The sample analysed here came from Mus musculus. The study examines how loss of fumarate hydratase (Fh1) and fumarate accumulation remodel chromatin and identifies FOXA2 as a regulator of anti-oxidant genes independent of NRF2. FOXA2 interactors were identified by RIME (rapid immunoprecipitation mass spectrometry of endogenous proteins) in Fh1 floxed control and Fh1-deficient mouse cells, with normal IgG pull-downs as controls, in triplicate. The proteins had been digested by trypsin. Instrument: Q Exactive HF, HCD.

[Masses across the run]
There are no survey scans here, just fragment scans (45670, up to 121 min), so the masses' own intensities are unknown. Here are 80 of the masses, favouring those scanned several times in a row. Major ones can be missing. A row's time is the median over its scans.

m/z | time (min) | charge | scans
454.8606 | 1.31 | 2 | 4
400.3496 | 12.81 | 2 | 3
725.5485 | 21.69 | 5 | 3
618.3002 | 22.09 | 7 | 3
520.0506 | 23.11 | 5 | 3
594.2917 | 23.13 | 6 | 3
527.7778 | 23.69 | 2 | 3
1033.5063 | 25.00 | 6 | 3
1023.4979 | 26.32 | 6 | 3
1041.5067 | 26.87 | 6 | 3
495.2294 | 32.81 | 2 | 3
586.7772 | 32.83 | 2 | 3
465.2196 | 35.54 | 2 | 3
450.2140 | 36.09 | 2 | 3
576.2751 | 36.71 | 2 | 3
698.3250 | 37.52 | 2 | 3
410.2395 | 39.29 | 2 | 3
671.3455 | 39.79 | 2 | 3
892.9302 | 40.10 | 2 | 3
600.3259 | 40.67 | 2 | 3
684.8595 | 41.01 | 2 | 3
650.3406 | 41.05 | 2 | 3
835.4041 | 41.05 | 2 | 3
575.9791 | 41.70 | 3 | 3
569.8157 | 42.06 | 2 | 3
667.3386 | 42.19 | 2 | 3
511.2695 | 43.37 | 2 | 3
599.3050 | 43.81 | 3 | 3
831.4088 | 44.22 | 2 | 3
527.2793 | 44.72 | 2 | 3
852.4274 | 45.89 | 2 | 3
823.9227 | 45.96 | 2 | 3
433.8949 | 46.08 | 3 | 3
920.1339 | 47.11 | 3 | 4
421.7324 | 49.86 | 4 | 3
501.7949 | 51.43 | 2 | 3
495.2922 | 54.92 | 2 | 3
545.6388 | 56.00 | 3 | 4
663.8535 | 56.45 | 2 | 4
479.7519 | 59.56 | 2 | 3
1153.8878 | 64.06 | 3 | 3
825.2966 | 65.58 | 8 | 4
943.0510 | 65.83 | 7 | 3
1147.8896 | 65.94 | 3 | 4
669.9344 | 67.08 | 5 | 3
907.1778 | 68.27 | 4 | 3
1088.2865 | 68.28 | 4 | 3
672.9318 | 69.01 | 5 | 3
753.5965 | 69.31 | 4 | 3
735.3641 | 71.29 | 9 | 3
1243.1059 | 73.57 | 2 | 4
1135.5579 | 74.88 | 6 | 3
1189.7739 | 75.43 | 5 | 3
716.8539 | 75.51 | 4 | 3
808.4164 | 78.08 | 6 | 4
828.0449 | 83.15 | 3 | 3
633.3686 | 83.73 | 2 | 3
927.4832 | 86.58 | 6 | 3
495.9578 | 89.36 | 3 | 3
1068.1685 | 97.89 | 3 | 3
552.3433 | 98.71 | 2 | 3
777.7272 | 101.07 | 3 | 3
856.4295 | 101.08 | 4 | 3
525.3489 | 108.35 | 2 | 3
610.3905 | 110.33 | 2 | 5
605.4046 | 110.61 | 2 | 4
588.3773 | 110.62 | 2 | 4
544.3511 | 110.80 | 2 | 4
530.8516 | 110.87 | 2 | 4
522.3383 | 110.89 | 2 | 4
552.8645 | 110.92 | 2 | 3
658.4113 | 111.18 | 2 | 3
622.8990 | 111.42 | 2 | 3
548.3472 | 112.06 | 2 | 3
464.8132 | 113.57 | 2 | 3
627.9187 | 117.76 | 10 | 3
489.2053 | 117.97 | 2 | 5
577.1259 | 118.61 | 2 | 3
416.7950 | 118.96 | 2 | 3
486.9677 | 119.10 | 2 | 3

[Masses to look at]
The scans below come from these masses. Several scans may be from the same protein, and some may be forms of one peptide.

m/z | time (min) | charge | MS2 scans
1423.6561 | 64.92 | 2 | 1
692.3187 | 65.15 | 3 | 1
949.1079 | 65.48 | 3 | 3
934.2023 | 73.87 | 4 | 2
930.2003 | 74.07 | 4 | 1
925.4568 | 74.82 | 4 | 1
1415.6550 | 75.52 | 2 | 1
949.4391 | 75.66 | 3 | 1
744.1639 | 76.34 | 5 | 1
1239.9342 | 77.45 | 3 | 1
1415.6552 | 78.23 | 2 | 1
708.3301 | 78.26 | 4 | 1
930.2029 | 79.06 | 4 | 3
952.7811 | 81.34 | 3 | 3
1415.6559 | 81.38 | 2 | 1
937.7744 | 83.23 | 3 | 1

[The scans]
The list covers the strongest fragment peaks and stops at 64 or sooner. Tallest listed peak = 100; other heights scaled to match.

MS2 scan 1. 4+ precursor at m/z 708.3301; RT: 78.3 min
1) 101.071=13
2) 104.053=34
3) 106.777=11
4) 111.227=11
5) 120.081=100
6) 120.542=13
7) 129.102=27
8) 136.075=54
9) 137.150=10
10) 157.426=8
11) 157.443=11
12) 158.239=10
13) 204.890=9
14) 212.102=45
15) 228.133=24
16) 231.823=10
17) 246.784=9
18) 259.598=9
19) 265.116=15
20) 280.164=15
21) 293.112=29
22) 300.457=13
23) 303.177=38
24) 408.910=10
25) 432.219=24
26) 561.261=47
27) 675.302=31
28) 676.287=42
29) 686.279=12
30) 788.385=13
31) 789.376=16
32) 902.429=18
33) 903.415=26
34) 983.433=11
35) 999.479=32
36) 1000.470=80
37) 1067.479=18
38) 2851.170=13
Suggested sequence: FN[Deamidated]KDQQSAFYEILNMPNLN[Deamidated]EEQR
Assignment confidence: weak, 50%
Close rivals: FNKDQQ[Deamidated]SAFYEILNMPNLN[Deamidated]EEQR (very weak, 10%); FNKDQ[Deamidated]QSAFYEILNMPNLN[Deamidated]EEQR (very weak, 10%); FN[Deamidated]KDQQSAFYEILNMPN[Deamidated]LNEEQR (very weak, 5%); something unlisted (very weak, 25%)
Same sequence; the site is what is uncertain.
Labelled peaks (best match): immonium F at 120.081 | y8 at 1000.470 | immonium Y at 136.075 | y4 at 561.261 | internal-PN at 212.102 | y5 at 676.287 | y2 at 303.177 | immonium M at 104.053 | internal-YE at 293.112 | y7 at 903.415 | y3 at 432.219 | internal-LN at 228.133 | b9 at 1067.479 | y6 at 789.376 | internal-YE-CO at 265.116 | immonium Q at 101.071 | y8-NH3 at 983.433

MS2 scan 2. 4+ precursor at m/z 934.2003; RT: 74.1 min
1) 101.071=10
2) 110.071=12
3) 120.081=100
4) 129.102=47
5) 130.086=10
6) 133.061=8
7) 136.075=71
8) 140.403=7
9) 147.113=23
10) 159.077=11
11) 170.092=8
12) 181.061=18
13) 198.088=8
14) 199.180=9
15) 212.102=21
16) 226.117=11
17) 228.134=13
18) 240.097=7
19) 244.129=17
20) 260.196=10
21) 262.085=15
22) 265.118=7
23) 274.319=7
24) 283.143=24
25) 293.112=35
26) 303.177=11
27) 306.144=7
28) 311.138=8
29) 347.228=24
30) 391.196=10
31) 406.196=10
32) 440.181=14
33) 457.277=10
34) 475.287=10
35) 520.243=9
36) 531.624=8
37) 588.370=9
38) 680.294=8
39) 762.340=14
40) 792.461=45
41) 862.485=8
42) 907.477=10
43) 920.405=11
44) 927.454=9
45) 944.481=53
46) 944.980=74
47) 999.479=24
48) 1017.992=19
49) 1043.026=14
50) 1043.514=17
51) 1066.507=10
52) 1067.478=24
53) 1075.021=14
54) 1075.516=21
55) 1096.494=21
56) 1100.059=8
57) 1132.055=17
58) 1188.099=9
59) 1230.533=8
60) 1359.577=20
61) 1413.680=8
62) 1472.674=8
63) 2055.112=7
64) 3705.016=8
Suggested sequence: FN[Deamidated]KDQQSAFYEILNM[Oxidation]PNLNEEQRN[Deamidated]GFIQSLK
Assignment confidence: strong, 85%
Close rivals: something unlisted (very weak, 15%)
Labelled peaks: immonium F at 120.081 | y16^2 iso1 at 944.980 | immonium Y at 136.075 | y16^2 at 944.481 | y1-H2O at 129.102 | y7 at 792.461 | internal-YE at 293.112 | y3 at 347.228 | internal-FY-CO at 283.143 | b9 at 1067.478 | y1 at 147.113 | y18^2 iso1 at 1075.516 | internal-PN at 212.102 | b11 at 1359.577 | y17^2 at 1017.992 | internal-N[Deamidated]K at 244.129 | internal-NM[Oxidation] at 262.085 | y18^2 at 1075.021 | b6 at 762.340 | y18-CH4SO^2 at 1043.026 | internal-FYE at 440.181 | internal-LN at 228.134 | internal-SA at 159.077 | b8 at 920.405 | b3 at 391.196 | internal-YEI at 406.196 | y2 at 260.196 | y8 at 907.477 | y1-NH3 at 130.086 | immonium Q at 101.071 | y18-NH3^2 at 1066.507 | y4-H2O at 457.277 | y4 at 475.287 | y5 at 588.370 | y20^2 at 1188.099 | internal-FY at 311.138 | b10 at 1230.533 | b11^2 at 680.294 | b12 at 1472.674 | internal-SAF at 306.144 | internal-YE-CO at 265.118

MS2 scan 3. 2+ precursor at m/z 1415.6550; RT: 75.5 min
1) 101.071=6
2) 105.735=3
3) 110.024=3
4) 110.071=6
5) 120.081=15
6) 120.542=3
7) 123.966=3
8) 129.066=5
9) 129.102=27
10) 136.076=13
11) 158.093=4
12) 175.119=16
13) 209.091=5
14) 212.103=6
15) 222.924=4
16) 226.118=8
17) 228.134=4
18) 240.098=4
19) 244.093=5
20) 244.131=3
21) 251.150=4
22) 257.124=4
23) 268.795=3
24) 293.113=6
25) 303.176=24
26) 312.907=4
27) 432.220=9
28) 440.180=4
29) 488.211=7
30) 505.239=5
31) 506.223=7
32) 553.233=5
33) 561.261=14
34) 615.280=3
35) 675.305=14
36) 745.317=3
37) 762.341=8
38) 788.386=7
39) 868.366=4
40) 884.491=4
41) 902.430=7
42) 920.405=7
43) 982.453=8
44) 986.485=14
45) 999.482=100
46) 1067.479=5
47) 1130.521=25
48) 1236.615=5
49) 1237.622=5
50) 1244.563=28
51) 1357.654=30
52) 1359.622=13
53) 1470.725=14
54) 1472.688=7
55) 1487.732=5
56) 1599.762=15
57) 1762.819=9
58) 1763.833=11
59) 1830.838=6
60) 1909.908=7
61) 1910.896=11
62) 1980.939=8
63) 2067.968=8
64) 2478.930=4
Suggested sequence: FN[Deamidated]KDQQSAFYEILNMPNLNEEQR isolated at M+1
Assignment confidence: strong, 85%
Close rivals: something unlisted (very weak, 15%)
Labelled peaks: y8 at 999.482 | y11 at 1357.654 | y10 at 1244.563 | y9 at 1130.521 | y2 at 303.176 | y1 at 175.119 | immonium F at 120.081 | y13 at 1599.762 | y5 at 675.305 | y12 at 1470.725 | y4 at 561.261 | immonium Y at 136.076 | y14 iso1 at 1763.833 | y15 iso1 at 1910.896 | y3 at 432.220 | y14 at 1762.819 | b6 at 762.341 | y16 at 1980.939 | y8-NH3 at 982.453 | y17 at 2067.968 | y6 at 788.386 | y7 at 902.430 | b8 at 920.405 | b4 at 506.223 | y15 at 1909.908 | b4-H2O at 488.211 | internal-PN at 212.103 | immonium Q at 101.071 | internal-YE at 293.113 | b15 at 1830.838 | b9 at 1067.479 | internal-DQ at 244.093 | internal-FYE at 440.180 | y1-NH3 at 158.093 | internal-QQ at 257.124 | internal-LN at 228.134 | internal-N[Deamidated]K at 244.131 | b6-NH3 at 745.317

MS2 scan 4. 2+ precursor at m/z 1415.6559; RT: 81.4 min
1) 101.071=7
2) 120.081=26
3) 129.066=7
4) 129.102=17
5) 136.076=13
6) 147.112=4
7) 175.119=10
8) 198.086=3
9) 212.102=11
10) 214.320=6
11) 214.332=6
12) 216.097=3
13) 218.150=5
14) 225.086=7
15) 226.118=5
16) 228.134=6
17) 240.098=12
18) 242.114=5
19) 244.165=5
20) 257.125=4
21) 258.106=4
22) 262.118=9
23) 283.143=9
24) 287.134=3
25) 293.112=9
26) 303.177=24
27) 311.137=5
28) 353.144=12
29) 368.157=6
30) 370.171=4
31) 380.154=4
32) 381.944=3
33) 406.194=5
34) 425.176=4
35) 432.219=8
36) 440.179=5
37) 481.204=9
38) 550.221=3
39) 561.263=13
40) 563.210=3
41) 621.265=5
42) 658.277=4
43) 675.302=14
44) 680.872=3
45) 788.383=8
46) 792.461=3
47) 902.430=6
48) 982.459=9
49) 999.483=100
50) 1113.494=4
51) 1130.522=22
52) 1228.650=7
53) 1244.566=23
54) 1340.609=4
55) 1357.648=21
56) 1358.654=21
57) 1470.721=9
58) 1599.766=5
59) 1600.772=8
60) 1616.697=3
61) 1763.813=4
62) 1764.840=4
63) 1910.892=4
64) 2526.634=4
Suggested sequence: FNKDQ[Deamidated]QSAFYEILNMPNLNEEQR isolated at M+1
Assignment confidence: very weak, 20%
Close rivals: FNKDQQ[Deamidated]SAFYEILNMPNLNEEQR isolated at M+1 (very weak, 20%); something unlisted (weak, 60%)
Labelled peaks (best match): y8 at 999.483 | immonium F at 120.081 | y2 at 303.177 | y10 at 1244.566 | y9 at 1130.522 | y11 iso1 at 1358.654 | y11 at 1357.648 | y5 at 675.302 | y4 at 561.263 | immonium Y at 136.076 | internal-PN at 212.102 | y1 at 175.119 | y8-NH3 at 982.459 | y12 at 1470.721 | b2 at 262.118 | internal-FY-CO at 283.143 | internal-YE at 293.112 | y3 at 432.219 | y13 iso1 at 1600.772 | y6 at 788.383 | immonium Q at 101.071 | y7 at 902.430 | internal-LN at 228.134 | internal-FY at 311.137 | internal-YEI at 406.194 | internal-FYE at 440.179 | y13 at 1599.766 | y9-NH3 at 1113.494 | y11-NH3 at 1340.609 | internal-Q[Deamidated]Q at 258.106 | y5-NH3 at 658.277 | internal-QSA at 287.134 | internal-QS at 216.097 | internal-QS-H2O at 198.086

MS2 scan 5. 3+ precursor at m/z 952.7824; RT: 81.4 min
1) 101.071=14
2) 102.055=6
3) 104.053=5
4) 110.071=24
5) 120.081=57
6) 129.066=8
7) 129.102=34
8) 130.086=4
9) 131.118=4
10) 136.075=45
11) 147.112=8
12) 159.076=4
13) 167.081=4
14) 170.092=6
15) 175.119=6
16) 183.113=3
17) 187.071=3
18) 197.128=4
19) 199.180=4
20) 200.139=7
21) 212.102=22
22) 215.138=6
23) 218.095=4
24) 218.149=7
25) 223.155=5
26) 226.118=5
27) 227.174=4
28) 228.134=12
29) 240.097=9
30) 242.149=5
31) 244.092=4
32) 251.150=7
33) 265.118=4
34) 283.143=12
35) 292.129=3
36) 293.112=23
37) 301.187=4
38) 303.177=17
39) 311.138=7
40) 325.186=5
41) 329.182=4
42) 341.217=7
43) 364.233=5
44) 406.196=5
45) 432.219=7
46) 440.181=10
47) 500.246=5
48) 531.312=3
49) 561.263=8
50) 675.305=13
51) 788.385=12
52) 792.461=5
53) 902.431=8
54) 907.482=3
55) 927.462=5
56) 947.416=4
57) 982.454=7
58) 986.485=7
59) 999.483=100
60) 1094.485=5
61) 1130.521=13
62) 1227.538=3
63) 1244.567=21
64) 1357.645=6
Suggested sequence: FNK[Formyl]DQQSAFYEILNMPNLNEEQR
Assignment confidence: weak, 60%
Close rivals: [Formyl]-FNKDQQSAFYEILNMPNLNEEQR (very weak, 25%); something unlisted (very weak, 15%)
Same sequence; the site is what is uncertain.
Labelled peaks (best match): y8 at 999.483 | immonium F at 120.081 | immonium Y at 136.075 | internal-YE at 293.112 | internal-PN at 212.102 | y10 at 1244.567 | y2 at 303.177 | immonium Q at 101.071 | y9 at 1130.521 | y5 at 675.305 | y6 at 788.385 | internal-LN at 228.134 | internal-FY-CO at 283.143 | internal-FYE at 440.181 | y4 at 561.263 | y7 at 902.431 | internal-FY at 311.138 | y3 at 432.219 | internal-ILN at 341.217 | y8-NH3 at 982.454 | internal-LN-CO at 200.139 | y1 at 175.119 | y11 at 1357.645 | immonium E at 102.055 | b9 at 1094.485 | y8^2 at 500.246 | internal-PNL at 325.186 | immonium M at 104.053 | internal-YEI at 406.196 | internal-YE-CO at 265.118 | internal-IL at 227.174 | internal-SA at 159.076 | internal-DQ at 244.092 | b8 at 947.416 | internal-IL-CO at 199.180 | y10-NH3 at 1227.538

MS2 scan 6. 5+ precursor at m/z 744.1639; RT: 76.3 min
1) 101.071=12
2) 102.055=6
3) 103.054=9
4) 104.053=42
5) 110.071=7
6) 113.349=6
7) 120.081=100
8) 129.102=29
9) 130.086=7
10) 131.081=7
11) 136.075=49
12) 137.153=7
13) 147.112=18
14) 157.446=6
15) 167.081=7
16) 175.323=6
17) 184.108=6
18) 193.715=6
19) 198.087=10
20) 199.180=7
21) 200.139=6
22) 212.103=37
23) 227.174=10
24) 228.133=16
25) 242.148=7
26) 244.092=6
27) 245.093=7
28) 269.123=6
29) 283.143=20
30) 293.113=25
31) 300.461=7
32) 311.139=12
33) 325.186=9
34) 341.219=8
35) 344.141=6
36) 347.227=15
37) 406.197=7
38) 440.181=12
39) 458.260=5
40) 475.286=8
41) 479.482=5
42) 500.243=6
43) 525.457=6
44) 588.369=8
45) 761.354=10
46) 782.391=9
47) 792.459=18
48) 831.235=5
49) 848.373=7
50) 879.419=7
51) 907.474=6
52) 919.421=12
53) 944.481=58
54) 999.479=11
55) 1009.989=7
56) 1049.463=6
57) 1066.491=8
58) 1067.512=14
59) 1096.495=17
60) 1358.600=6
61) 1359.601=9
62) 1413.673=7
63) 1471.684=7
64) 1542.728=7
Relative to scan 2, this peptide measures about 16.99 Da lighter. Recurring here: scan 2's y1, y3, y4, y5, y7, y8 and y16^2.
Suggested sequence: FNKDQQSAFYEILNMPNLNEEQRN[Deamidated]GFIQSLK
Assignment confidence: strong, 90%
Labelled peaks: immonium F at 120.081 | y16^2 at 944.481 | immonium Y at 136.075 | immonium M at 104.053 | internal-PN at 212.103 | y1-H2O at 129.102 | internal-YE at 293.113 | internal-FY-CO at 283.143 | y7 at 792.459 | y1 at 147.112 | internal-LN at 228.133 | y3 at 347.227 | internal-FY at 311.139 | immonium Q at 101.071 | internal-FYE at 440.181 | b8 at 919.421 | b6 at 761.354 | internal-IL at 227.174 | y13^2 at 782.391 | internal-PNL at 325.186 | b11 iso1 at 1359.601 | internal-ILN at 341.219 | b9 at 1066.491 | y4 at 475.286 | y5 at 588.369 | y26^2 at 1542.728 | b7 at 848.373 | y1-NH3 at 130.086 | y17^2 at 1009.989 | internal-IL-CO at 199.180 | internal-YEI at 406.197 | internal-IQ at 242.148 | b12 at 1471.684 | b2-NH3 at 245.093 | internal-LN-CO at 200.139 | y8 at 907.474 | internal-PN-CO at 184.108 | internal-KDQQ at 500.243 | internal-DQ at 244.092 | immonium E at 102.055 | b9-NH3 at 1049.463 | b11 at 1358.600 | y4-NH3 at 458.260

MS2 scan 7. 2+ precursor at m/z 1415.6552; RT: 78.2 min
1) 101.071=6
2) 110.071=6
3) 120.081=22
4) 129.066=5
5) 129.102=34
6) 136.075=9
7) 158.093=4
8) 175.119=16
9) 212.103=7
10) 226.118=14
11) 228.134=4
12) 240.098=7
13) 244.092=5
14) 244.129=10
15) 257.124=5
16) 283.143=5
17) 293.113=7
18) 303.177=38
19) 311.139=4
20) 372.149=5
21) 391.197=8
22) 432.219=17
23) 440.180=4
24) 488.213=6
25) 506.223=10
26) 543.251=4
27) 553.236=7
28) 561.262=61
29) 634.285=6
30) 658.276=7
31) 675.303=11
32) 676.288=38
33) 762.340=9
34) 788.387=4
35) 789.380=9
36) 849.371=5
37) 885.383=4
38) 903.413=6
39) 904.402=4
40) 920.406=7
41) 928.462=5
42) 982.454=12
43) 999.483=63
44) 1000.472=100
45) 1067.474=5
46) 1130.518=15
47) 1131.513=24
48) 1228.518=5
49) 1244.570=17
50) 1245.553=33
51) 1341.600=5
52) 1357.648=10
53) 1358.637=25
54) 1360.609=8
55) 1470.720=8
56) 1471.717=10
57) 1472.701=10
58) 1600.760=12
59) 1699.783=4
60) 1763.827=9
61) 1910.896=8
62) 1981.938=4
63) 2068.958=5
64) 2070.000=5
Compared with scan 2, this peptide measures about 903.48 Da lighter. Recurring here: scan 2's b3, b6, b8 and b9.
Suggested sequence: FN[Deamidated]KDQQSAFYEILNMPNLN[Deamidated]EEQR
Assignment confidence: moderate, 75%
Close rivals: FN[Deamidated]KDQQSAFYEILNMPN[Deamidated]LNEEQR (very weak, 20%)
Same sequence; the site is what is uncertain.
Labelled peaks (best match): y8 at 1000.472 | y4 at 561.262 | y5 at 676.288 | y2 at 303.177 | y10 at 1245.553 | y11 at 1358.637 | y9 at 1131.513 | immonium F at 120.081 | y3 at 432.219 | y1 at 175.119 | y8-H2O at 982.454 | y13 at 1600.760 | internal-N[Deamidated]K at 244.129 | y12 at 1471.717 | b4 at 506.223 | immonium Y at 136.075 | y6 at 789.380 | b6 at 762.340 | y14 at 1763.827 | b3 at 391.197 | y15 at 1910.896 | y5-H2O at 658.276 | b8 at 920.406 | internal-PN at 212.103 | internal-YE at 293.113 | immonium Q at 101.071 | b5 at 634.285 | b4-H2O at 488.213 | y7 at 903.413 | internal-DQQ at 372.149 | y17 at 2068.958 | b9 at 1067.474 | internal-FY-CO at 283.143 | b7 at 849.371 | y10-NH3 at 1228.518 | internal-QQ at 257.124 | internal-DQ at 244.092 | internal-FY at 311.139 | y16 at 1981.938 | internal-FYE at 440.180 | y4-H2O at 543.251 | internal-LN at 228.134 | b14 at 1699.783 | y1-NH3 at 158.093

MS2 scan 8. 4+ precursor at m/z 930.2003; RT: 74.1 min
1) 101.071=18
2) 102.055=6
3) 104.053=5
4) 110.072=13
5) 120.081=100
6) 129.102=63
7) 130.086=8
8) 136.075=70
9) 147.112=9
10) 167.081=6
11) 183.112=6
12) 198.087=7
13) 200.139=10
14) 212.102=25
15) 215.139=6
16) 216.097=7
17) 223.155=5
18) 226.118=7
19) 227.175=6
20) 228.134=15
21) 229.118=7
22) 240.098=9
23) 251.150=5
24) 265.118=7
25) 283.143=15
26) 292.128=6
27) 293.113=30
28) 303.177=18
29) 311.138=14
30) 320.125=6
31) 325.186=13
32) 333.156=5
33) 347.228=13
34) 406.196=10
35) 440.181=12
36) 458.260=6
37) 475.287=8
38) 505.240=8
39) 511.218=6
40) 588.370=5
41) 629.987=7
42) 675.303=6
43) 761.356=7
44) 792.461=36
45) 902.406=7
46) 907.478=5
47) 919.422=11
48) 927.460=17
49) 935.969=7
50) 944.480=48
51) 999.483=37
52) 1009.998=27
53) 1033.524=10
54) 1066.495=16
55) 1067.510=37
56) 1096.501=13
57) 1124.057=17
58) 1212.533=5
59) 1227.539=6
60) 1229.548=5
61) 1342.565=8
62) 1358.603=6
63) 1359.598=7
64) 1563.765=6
Relative to scan 6, this peptide measures about 0.99 Da heavier. The peaks in common include that scan's y1, y3, y4, y5, y7, y8, y16^2 and y17^2.
Suggested sequence: FNKDQQSAFYEILN[Deamidated]MPNLNEEQRN[Deamidated]GFIQSLK
Assignment confidence: strong, 95%
Labelled peaks: immonium F at 120.081 | immonium Y at 136.075 | y1-H2O at 129.102 | y16^2 at 944.480 | y18^2 at 1067.510 | y7 at 792.461 | internal-YE at 293.113 | y17^2 at 1009.998 | internal-PN at 212.102 | immonium Q at 101.071 | y19^2 at 1124.057 | b9 at 1066.495 | internal-FY-CO at 283.143 | internal-NL at 228.134 | internal-FY at 311.138 | y3 at 347.228 | internal-PNL at 325.186 | internal-FYE at 440.181 | b8 at 919.422 | internal-YEI at 406.196 | internal-NL-CO at 200.139 | y1 at 147.112 | y4 at 475.287 | y1-NH3 at 130.086 | b4 at 505.240 | b8-NH3 at 902.406 | b11 iso1 at 1359.598 | internal-QS-H2O at 198.087 | internal-YE-CO at 265.118 | y16^3 at 629.987 | b6 at 761.356 | y16-NH3^2 at 935.969 | internal-QS at 216.097 | internal-LN[Deamidated] at 229.118 | internal-AFYE at 511.218 | immonium E at 102.055 | b11 at 1358.603 | y13 at 1563.765 | y4-NH3 at 458.260 | internal-N[Deamidated]GF at 320.125 | internal-IL at 227.175 | y8 at 907.478 | b10-NH3 at 1212.533 | b10 at 1229.548 | y5 at 588.370 | immonium M at 104.053

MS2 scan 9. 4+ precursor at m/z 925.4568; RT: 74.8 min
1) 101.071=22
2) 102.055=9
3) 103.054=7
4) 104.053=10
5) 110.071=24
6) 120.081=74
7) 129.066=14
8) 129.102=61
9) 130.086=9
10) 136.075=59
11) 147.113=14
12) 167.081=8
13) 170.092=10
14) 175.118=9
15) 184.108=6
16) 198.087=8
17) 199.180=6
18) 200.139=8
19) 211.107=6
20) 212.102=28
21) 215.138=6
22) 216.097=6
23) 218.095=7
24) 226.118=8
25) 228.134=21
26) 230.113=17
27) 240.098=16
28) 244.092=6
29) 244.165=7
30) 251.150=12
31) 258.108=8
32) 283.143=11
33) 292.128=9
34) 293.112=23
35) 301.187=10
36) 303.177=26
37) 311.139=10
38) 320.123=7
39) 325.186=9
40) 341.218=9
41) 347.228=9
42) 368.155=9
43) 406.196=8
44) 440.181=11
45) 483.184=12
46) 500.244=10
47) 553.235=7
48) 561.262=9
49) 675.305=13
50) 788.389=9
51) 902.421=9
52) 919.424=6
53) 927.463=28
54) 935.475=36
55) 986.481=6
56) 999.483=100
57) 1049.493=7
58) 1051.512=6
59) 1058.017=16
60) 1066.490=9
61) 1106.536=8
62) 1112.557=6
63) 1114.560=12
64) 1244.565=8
Suggested sequence: FNKDQQSAFYEILNMPN[Ammonia-loss]LNEEQRNGFIQSLK
Assignment confidence: very weak, 10%
Close rivals: FNKDQQSAFYEILNMPNLNEEQRN[Ammonia-loss]GFIQSLK (very weak, 10%); FNKDQQSAFYEILNMPNLN[Ammonia-loss]EEQRNGFIQSLK (very weak, 10%); FNKDQQSAFYEILNMPNLNEEQ[Ammonia-loss]RNGFIQSLK (very weak, 5%); something unlisted (moderate, 65%)
Same sequence; the site is what is uncertain.
Labelled peaks (best match): immonium F at 120.081 | y1-H2O at 129.102 | immonium Y at 136.075 | y16^2 at 935.475 | y23^3 at 927.463 | immonium Q at 101.071 | y18^2 at 1058.017 | y1 at 147.113 | y19^2 at 1114.560 | internal-FYE at 440.181 | internal-KDQQ at 500.244 | immonium M at 104.053 | y3 at 347.228 | internal-ILN at 341.218 | immonium E at 102.055 | y1-NH3 at 130.086 | b9 at 1066.490 | internal-YEI at 406.196 | y18-NH3^2 at 1049.493 | b8 at 919.424

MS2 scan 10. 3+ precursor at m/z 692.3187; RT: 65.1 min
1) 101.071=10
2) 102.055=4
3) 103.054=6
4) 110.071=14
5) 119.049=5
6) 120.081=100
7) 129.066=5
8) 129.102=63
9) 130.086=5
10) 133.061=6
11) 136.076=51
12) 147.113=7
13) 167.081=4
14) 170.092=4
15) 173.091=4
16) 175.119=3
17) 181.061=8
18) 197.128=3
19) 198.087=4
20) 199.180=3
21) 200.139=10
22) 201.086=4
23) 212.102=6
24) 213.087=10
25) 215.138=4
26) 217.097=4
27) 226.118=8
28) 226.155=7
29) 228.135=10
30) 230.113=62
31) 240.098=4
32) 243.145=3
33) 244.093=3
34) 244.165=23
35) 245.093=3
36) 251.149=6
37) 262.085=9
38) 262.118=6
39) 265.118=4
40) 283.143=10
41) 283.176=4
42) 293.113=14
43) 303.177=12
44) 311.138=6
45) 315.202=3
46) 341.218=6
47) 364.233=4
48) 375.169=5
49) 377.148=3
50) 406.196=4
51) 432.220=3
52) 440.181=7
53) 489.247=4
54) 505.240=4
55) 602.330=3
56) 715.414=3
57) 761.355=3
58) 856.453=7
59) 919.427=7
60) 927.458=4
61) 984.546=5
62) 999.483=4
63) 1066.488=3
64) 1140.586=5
Compared with scan 6, the neutral mass is about 1641.85 Da lighter. Shared peaks include scan 6's b6, b8 and b9.
Suggested sequence: FNKDQQSAFYEILNM[Oxidation]PN
Assignment confidence: very strong, 99%
Labelled peaks: immonium F at 120.081 | y2 at 230.113 | immonium Y at 136.076 | internal-YE at 293.113 | internal-LN-CO at 200.139 | y2-NH3 at 213.087 | internal-FY-CO at 283.143 | internal-LN at 228.135 | immonium Q at 101.071 | internal-NM[Oxidation] at 262.085 | b8 at 919.427 | internal-FYE at 440.181 | y2-H2O at 212.102 | y1 at 133.061 | internal-ILN at 341.218 | b2 at 262.118 | internal-FY at 311.138 | internal-LNM[Oxidation] at 375.169 | internal-YE-CO at 265.118 | immonium E at 102.055 | internal-YEI at 406.196 | b4 at 505.240 | y3 at 377.148 | internal-NK at 243.145 | b9 at 1066.488 | b6 at 761.355 | internal-DQ at 244.093 | b2-NH3 at 245.093

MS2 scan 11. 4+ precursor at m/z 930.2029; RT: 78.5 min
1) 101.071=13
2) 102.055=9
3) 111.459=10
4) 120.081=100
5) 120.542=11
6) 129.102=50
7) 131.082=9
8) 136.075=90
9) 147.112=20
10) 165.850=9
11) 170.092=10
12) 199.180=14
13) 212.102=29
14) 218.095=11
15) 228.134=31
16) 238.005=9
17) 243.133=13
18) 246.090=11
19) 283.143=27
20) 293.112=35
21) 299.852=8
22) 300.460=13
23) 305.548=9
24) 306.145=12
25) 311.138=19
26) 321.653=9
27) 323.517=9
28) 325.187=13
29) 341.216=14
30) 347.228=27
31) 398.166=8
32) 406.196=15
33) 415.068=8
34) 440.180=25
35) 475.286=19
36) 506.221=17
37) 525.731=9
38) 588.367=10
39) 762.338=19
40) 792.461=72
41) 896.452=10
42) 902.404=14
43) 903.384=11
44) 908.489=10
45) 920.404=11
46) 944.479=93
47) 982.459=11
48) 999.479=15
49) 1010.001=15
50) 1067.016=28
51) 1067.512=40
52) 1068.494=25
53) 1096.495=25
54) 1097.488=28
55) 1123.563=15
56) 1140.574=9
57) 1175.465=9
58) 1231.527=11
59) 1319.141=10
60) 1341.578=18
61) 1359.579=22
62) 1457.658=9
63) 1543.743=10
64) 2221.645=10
The same precursor as scan 8, but 4 min later. A modification may sit on another residue here, which would move the fragments between the two sites. The peaks in common include scan 8's y1, y3, y4, y5, y7, y16^2 and y17^2.
Suggested sequence: FN[Deamidated]KDQQSAFYEILNMPNLNEEQRN[Deamidated]GFIQSLK
Assignment confidence: moderate, 70%
Close rivals: FN[Deamidated]KDQQSAFYEILNMPN[Deamidated]LNEEQRNGFIQSLK (very weak, 5%); something unlisted (very weak, 25%)
Same sequence; the site is what is uncertain.
Labelled peaks (best match): immonium F at 120.081 | y16^2 at 944.479 | immonium Y at 136.075 | y7 at 792.461 | y1-H2O at 129.102 | y18^2 iso1 at 1067.512 | internal-YE at 293.112 | internal-LN at 228.134 | internal-PN at 212.102 | y18^2 at 1067.016 | y3 at 347.228 | internal-FY-CO at 283.143 | internal-FYE at 440.180 | b11 at 1359.579 | y1 at 147.112 | y4 at 475.286 | internal-FY at 311.138 | b6 at 762.338 | b11-H2O at 1341.578 | b4 at 506.221 | y17^2 at 1010.001 | internal-YEI at 406.196 | y19^2 at 1123.563 | internal-ILN at 341.216 | b8-H2O at 902.404 | immonium Q at 101.071 | internal-PNL at 325.187 | internal-EI at 243.133 | internal-SAF at 306.145 | internal-NM at 246.090 | b8-NH3 at 903.384 | b8 at 920.404 | internal-NM-CO at 218.095 | y5 at 588.367 | b9-NH3^2 at 525.731 | immonium E at 102.055

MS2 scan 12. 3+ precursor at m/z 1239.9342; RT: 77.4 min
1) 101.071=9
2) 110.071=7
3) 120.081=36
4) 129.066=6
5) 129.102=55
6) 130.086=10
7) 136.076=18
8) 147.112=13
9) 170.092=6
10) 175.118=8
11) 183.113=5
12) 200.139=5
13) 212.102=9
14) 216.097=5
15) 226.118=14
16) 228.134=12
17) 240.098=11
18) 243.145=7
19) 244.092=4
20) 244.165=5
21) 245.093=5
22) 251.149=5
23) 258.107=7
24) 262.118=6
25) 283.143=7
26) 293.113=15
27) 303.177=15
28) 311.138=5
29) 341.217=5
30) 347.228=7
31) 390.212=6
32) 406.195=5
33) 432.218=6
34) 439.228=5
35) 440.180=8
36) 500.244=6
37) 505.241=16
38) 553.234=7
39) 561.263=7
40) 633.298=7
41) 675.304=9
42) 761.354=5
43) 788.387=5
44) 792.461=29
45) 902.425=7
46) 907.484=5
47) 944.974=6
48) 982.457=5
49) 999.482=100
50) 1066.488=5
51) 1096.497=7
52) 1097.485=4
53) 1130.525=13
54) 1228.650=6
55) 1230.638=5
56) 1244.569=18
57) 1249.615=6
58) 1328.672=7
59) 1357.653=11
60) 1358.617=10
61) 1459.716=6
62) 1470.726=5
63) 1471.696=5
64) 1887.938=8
Suggested sequence: FNKDQQSAFYEILNMPN[Deamidated]LNEEQRN[Deamidated]GFIQSLK
Assignment confidence: very weak, 25%
Close rivals: FNKDQQSAFYEILNMPNLNEEQRN[Deamidated]GFIQSLK isolated at M+1 (very weak, 20%); FNKDQQSAFYEILNMPNLN[Deamidated]EEQRN[Deamidated]GFIQSLK (very weak, 20%); FNKDQQSAFYEILN[Deamidated]MPNLNEEQRN[Deamidated]GFIQSLK (very weak, 10%); something unlisted (very weak, 25%)
Labelled peaks (best match): y1-H2O at 129.102 | immonium F at 120.081 | y7 at 792.461 | immonium Y at 136.076 | b4 at 505.241 | y1 at 147.112 | b11 at 1358.617 | y1-NH3 at 130.086 | immonium Q at 101.071 | internal-FYE at 440.180 | y3 at 347.228 | b5 at 633.298 | b3 at 390.212 | b2 at 262.118 | internal-KDQQ at 500.244 | y16^2 at 944.974 | b12 at 1471.696 | y8 at 907.484 | b6 at 761.354 | b9 at 1066.488 | internal-YEI at 406.195 | internal-ILN at 341.217 | y25-NH3^2 at 1470.726 | b2-NH3 at 245.093

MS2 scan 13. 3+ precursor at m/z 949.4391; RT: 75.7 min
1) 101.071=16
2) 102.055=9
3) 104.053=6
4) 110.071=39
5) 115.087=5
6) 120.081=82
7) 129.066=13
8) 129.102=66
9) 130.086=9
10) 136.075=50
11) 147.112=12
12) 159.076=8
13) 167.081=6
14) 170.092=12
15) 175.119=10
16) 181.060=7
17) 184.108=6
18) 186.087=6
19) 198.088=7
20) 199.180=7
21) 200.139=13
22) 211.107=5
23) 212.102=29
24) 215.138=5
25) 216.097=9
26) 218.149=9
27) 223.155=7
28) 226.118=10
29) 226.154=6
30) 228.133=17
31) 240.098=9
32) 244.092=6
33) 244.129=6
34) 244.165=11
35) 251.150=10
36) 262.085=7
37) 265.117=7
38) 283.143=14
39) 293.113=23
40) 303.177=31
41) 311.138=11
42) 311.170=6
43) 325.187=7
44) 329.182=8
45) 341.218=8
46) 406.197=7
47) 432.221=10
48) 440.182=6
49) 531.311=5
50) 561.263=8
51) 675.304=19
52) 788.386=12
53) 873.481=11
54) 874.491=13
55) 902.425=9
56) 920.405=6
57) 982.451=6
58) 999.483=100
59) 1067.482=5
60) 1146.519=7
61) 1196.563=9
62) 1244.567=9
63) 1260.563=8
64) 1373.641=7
Suggested sequence: FN[Deamidated]KDQQSAFYEILNM[Oxidation]PNLNEEQR isolated at M+1
Assignment confidence: moderate, 75%
Close rivals: FNKDQ[Deamidated]QSAFYEILNM[Oxidation]PNLNEEQR isolated at M+1 (very weak, 15%)
Labelled peaks (best match): y8 at 999.483 | immonium F at 120.081 | immonium Y at 136.075 | y2 at 303.177 | internal-PN at 212.102 | internal-YE at 293.113 | y5 at 675.304 | internal-LN at 228.133 | immonium Q at 101.071 | internal-FY-CO at 283.143 | internal-LN-CO at 200.139 | y6 at 788.386 | internal-FY at 311.138 | y3 at 432.221 | y1 at 175.119 | internal-QS at 216.097 | y10-CH4SO at 1196.563 | y7 at 902.425 | immonium E at 102.055 | internal-SA at 159.076 | y10 at 1260.563 | y4 at 561.263 | internal-ILN at 341.218 | internal-PNL at 325.187 | y11 at 1373.641 | internal-YEI at 406.197 | internal-YE-CO at 265.117 | internal-NM[Oxidation] at 262.085 | internal-QS-H2O at 198.088 | y9 at 1146.519 | internal-PN-CO at 184.108 | immonium M at 104.053 | b8 at 920.405 | internal-FYE at 440.182 | y8-NH3 at 982.451 | internal-N[Deamidated]K at 244.129 | internal-DQ at 244.092 | b9 at 1067.482

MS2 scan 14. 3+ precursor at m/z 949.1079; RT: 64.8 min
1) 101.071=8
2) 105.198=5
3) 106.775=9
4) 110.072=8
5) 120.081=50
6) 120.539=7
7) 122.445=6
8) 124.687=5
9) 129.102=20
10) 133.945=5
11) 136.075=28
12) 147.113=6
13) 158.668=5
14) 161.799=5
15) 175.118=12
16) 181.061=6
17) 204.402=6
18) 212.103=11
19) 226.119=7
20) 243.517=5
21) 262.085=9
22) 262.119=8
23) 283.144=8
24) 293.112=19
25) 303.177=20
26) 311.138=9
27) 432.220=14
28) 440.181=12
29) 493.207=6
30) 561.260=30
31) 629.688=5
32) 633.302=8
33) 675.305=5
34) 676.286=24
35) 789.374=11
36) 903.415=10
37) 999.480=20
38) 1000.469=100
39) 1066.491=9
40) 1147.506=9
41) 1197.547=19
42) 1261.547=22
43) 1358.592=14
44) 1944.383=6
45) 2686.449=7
Compared with scan 10, the neutral mass is about 770.37 Da heavier. Shared peaks include that scan's b2 and b9. Moved by the same mass: scan 10's y1 to 903.415 (y7 here), y2 to 1000.469 (y8 here), y3 to 1147.506 (y9 here).
Suggested sequence: FNKDQQSAFYEILNM[Oxidation]PNLN[Deamidated]EEQR
Assignment confidence: strong, 95%
Labelled peaks: y8 at 1000.469 | immonium F at 120.081 | y4 at 561.260 | immonium Y at 136.075 | y5 at 676.286 | y10 at 1261.547 | y2 at 303.177 | y16^2 at 999.480 | internal-YE at 293.112 | y10-CH4SO at 1197.547 | b11 at 1358.592 | y3 at 432.220 | y1 at 175.118 | internal-FYE at 440.181 | internal-PN at 212.103 | y6 at 789.374 | y7 at 903.415 | y9 at 1147.506 | internal-FY at 311.138 | b9 at 1066.491 | internal-NM[Oxidation] at 262.085 | internal-FY-CO at 283.144 | b5 at 633.302 | b2 at 262.119 | immonium Q at 101.071

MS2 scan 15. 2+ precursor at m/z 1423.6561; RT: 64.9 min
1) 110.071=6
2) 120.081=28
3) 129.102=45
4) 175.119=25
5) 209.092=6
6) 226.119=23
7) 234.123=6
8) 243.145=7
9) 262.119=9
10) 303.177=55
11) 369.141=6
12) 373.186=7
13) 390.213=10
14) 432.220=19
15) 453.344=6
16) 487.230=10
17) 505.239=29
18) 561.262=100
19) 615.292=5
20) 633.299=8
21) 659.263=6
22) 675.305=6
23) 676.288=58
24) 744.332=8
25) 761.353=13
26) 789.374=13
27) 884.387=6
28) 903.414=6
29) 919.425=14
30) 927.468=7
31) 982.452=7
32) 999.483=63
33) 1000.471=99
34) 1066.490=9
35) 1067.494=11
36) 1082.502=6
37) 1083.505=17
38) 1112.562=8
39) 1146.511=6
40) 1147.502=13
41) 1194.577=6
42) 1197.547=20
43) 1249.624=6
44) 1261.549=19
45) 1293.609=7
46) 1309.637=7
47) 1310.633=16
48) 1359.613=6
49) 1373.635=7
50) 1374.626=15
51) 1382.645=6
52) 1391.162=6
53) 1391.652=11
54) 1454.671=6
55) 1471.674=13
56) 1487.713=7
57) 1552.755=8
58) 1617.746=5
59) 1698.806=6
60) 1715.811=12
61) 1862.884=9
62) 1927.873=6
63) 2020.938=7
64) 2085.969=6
Suggested sequence: FNKDQQSAFYEILNM[Oxidation]PNLN[Deamidated]EEQR isolated at M+1
Assignment confidence: strong, 90%
Labelled peaks: y4 at 561.262 | y8 at 1000.471 | y5 at 676.288 | y2 at 303.177 | b4 at 505.239 | immonium F at 120.081 | y1 at 175.119 | y10-CH4SO at 1197.547 | y3 at 432.220 | y10 at 1261.549 | y9-CH4SO at 1083.505 | y11-CH4SO at 1310.633 | y11 at 1374.626 | b8 at 919.425 | b12 at 1471.674 | y9 at 1147.502 | y6 at 789.374 | b6 at 761.353 | y14-CH4SO at 1715.811 | parent-CH4SO^2 iso1 at 1391.652 | b9 iso1 at 1067.494 | b4-H2O at 487.230 | b3 at 390.213 | b2 at 262.119 | y15-CH4SO at 1862.884 | b9 at 1066.490 | b6-NH3 at 744.332 | b5 at 633.299 | y13-CH4SO at 1552.755 | b3-NH3 at 373.186 | y12 at 1487.713 | y8-H2O at 982.452 | internal-NK at 243.145 | b14 at 1698.806 | y7 at 903.414 | y5-NH3 at 659.263 | a2 at 234.123 | parent-CH4SO^2 at 1391.162 | b5-H2O at 615.292

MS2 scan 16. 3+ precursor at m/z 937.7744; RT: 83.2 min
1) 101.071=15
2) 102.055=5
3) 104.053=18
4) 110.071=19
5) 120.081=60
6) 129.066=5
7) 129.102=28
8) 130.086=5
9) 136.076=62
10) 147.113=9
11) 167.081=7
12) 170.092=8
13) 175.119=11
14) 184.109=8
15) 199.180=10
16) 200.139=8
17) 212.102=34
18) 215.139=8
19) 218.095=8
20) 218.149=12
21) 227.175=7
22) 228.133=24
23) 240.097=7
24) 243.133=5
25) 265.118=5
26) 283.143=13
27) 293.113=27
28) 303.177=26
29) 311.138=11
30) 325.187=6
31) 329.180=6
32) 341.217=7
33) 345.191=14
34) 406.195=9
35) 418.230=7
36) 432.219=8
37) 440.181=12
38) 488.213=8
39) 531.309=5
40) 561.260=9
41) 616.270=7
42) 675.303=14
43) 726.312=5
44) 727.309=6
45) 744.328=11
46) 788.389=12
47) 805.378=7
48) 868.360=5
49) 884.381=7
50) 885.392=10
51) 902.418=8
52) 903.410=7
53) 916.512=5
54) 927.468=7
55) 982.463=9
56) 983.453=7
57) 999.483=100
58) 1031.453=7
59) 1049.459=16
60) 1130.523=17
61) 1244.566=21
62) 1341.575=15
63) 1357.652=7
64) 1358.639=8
Relative to scan 14, this peptide measures about 34.00 Da lighter. Shared peaks include that scan's y1, y2, y3 and y4.
Suggested sequence: FN[Ammonia-loss]KDQQSAFYEILNMPNLNEEQR
Assignment confidence: weak, 60%
Close rivals: FNKDQ[Ammonia-loss]QSAFYEILNMPNLNEEQR (very weak, 10%); something unlisted (very weak, 30%)
Same sequence; the site is what is uncertain.
Labelled peaks (best match): y8 at 999.483 | immonium Y at 136.076 | immonium F at 120.081 | internal-PN at 212.102 | internal-YE at 293.113 | y2 at 303.177 | internal-LN at 228.133 | y10 at 1244.566 | immonium M at 104.053 | y9 at 1130.523 | b9 at 1049.459 | b11 at 1341.575 | immonium Q at 101.071 | y5 at 675.303 | a3 at 345.191 | internal-FY-CO at 283.143 | y6 at 788.389 | internal-FYE at 440.181 | internal-FY at 311.138 | y1 at 175.119 | b6 at 744.328 | internal-IL-CO at 199.180 | y8-NH3 at 982.463 | y4 at 561.260 | internal-YEI at 406.195 | y3 at 432.219 | internal-LN-CO at 200.139 | internal-EI-CO at 215.139 | internal-PN-CO at 184.109 | b4 at 488.213 | b9-H2O at 1031.453 | internal-ILN at 341.217 | internal-IL at 227.175 | y11 at 1357.652 | b8-H2O at 884.381 | b5 at 616.270 | b6-NH3 at 727.309 | internal-PNL at 325.187 | b6-H2O at 726.312 | internal-EI at 243.133 | internal-YE-CO at 265.118 | immonium E at 102.055

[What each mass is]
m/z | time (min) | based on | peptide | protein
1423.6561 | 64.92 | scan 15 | FNKDQQSAFYEILNM[Oxidation]PNLN[Deamidated]EEQR isolated at M+1 | spa of Staphylococcus aureus, a contaminant
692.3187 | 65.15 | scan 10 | FNKDQQSAFYEILNM[Oxidation]PN | spa of Staphylococcus aureus, a contaminant
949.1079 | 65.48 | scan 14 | FNKDQQSAFYEILNM[Oxidation]PNLN[Deamidated]EEQR | spa of Staphylococcus aureus, a contaminant
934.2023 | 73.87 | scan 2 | FN[Deamidated]KDQQSAFYEILNM[Oxidation]PNLNEEQRN[Deamidated]GFIQSLK | spa of Staphylococcus aureus, a contaminant
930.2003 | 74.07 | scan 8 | FNKDQQSAFYEILN[Deamidated]MPNLNEEQRN[Deamidated]GFIQSLK | spa of Staphylococcus aureus, a contaminant
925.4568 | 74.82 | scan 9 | FNKDQQSAFYEILNMPN[Ammonia-loss]LNEEQRNGFIQSLK (only a guess) | spa of Staphylococcus aureus, a contaminant, if the peptide is right
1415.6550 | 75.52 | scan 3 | FN[Deamidated]KDQQSAFYEILNMPNLNEEQR isolated at M+1 | spa of Staphylococcus aureus, a contaminant
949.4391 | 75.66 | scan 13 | FN[Deamidated]KDQQSAFYEILNM[Oxidation]PNLNEEQR isolated at M+1 (uncertain) | spa of Staphylococcus aureus, a contaminant
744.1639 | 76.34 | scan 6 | FNKDQQSAFYEILNMPNLNEEQRN[Deamidated]GFIQSLK | spa of Staphylococcus aureus, a contaminant
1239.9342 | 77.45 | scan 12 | FNKDQQSAFYEILNMPN[Deamidated]LNEEQRN[Deamidated]GFIQSLK (only a guess) | spa of Staphylococcus aureus, a contaminant, if the peptide is right
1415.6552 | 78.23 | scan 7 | FN[Deamidated]KDQQSAFYEILNMPNLN[Deamidated]EEQR (site uncertain) | spa of Staphylococcus aureus, a contaminant
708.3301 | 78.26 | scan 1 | FN[Deamidated]KDQQSAFYEILNMPNLN[Deamidated]EEQR (only a guess) | spa of Staphylococcus aureus, a contaminant, if the peptide is right
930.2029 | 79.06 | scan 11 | FN[Deamidated]KDQQSAFYEILNMPNLNEEQRN[Deamidated]GFIQSLK (uncertain) | spa of Staphylococcus aureus, a contaminant, if the peptide is right
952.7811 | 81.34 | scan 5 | FNK[Formyl]DQQSAFYEILNMPNLNEEQR (site uncertain) | spa of Staphylococcus aureus, a contaminant
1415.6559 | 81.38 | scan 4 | FNKDQ[Deamidated]QSAFYEILNMPNLNEEQR isolated at M+1 (only a guess) | spa of Staphylococcus aureus, a contaminant, if the peptide is right
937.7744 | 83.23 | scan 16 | FN[Ammonia-loss]KDQQSAFYEILNMPNLNEEQR (uncertain) | spa of Staphylococcus aureus, a contaminant, if the peptide is right

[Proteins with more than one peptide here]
- Scans 2, 3, 5, 6, 7, 8, 10, 13, 14 and 15: 3 peptides of Immunoglobulin G-binding protein A (spa, P38507, Staphylococcus aureus), a common contaminant. These scans cover residues 100-130 of its 508 residues. Scans 1, 4, 9, 11, 12 and 16 may belong here too.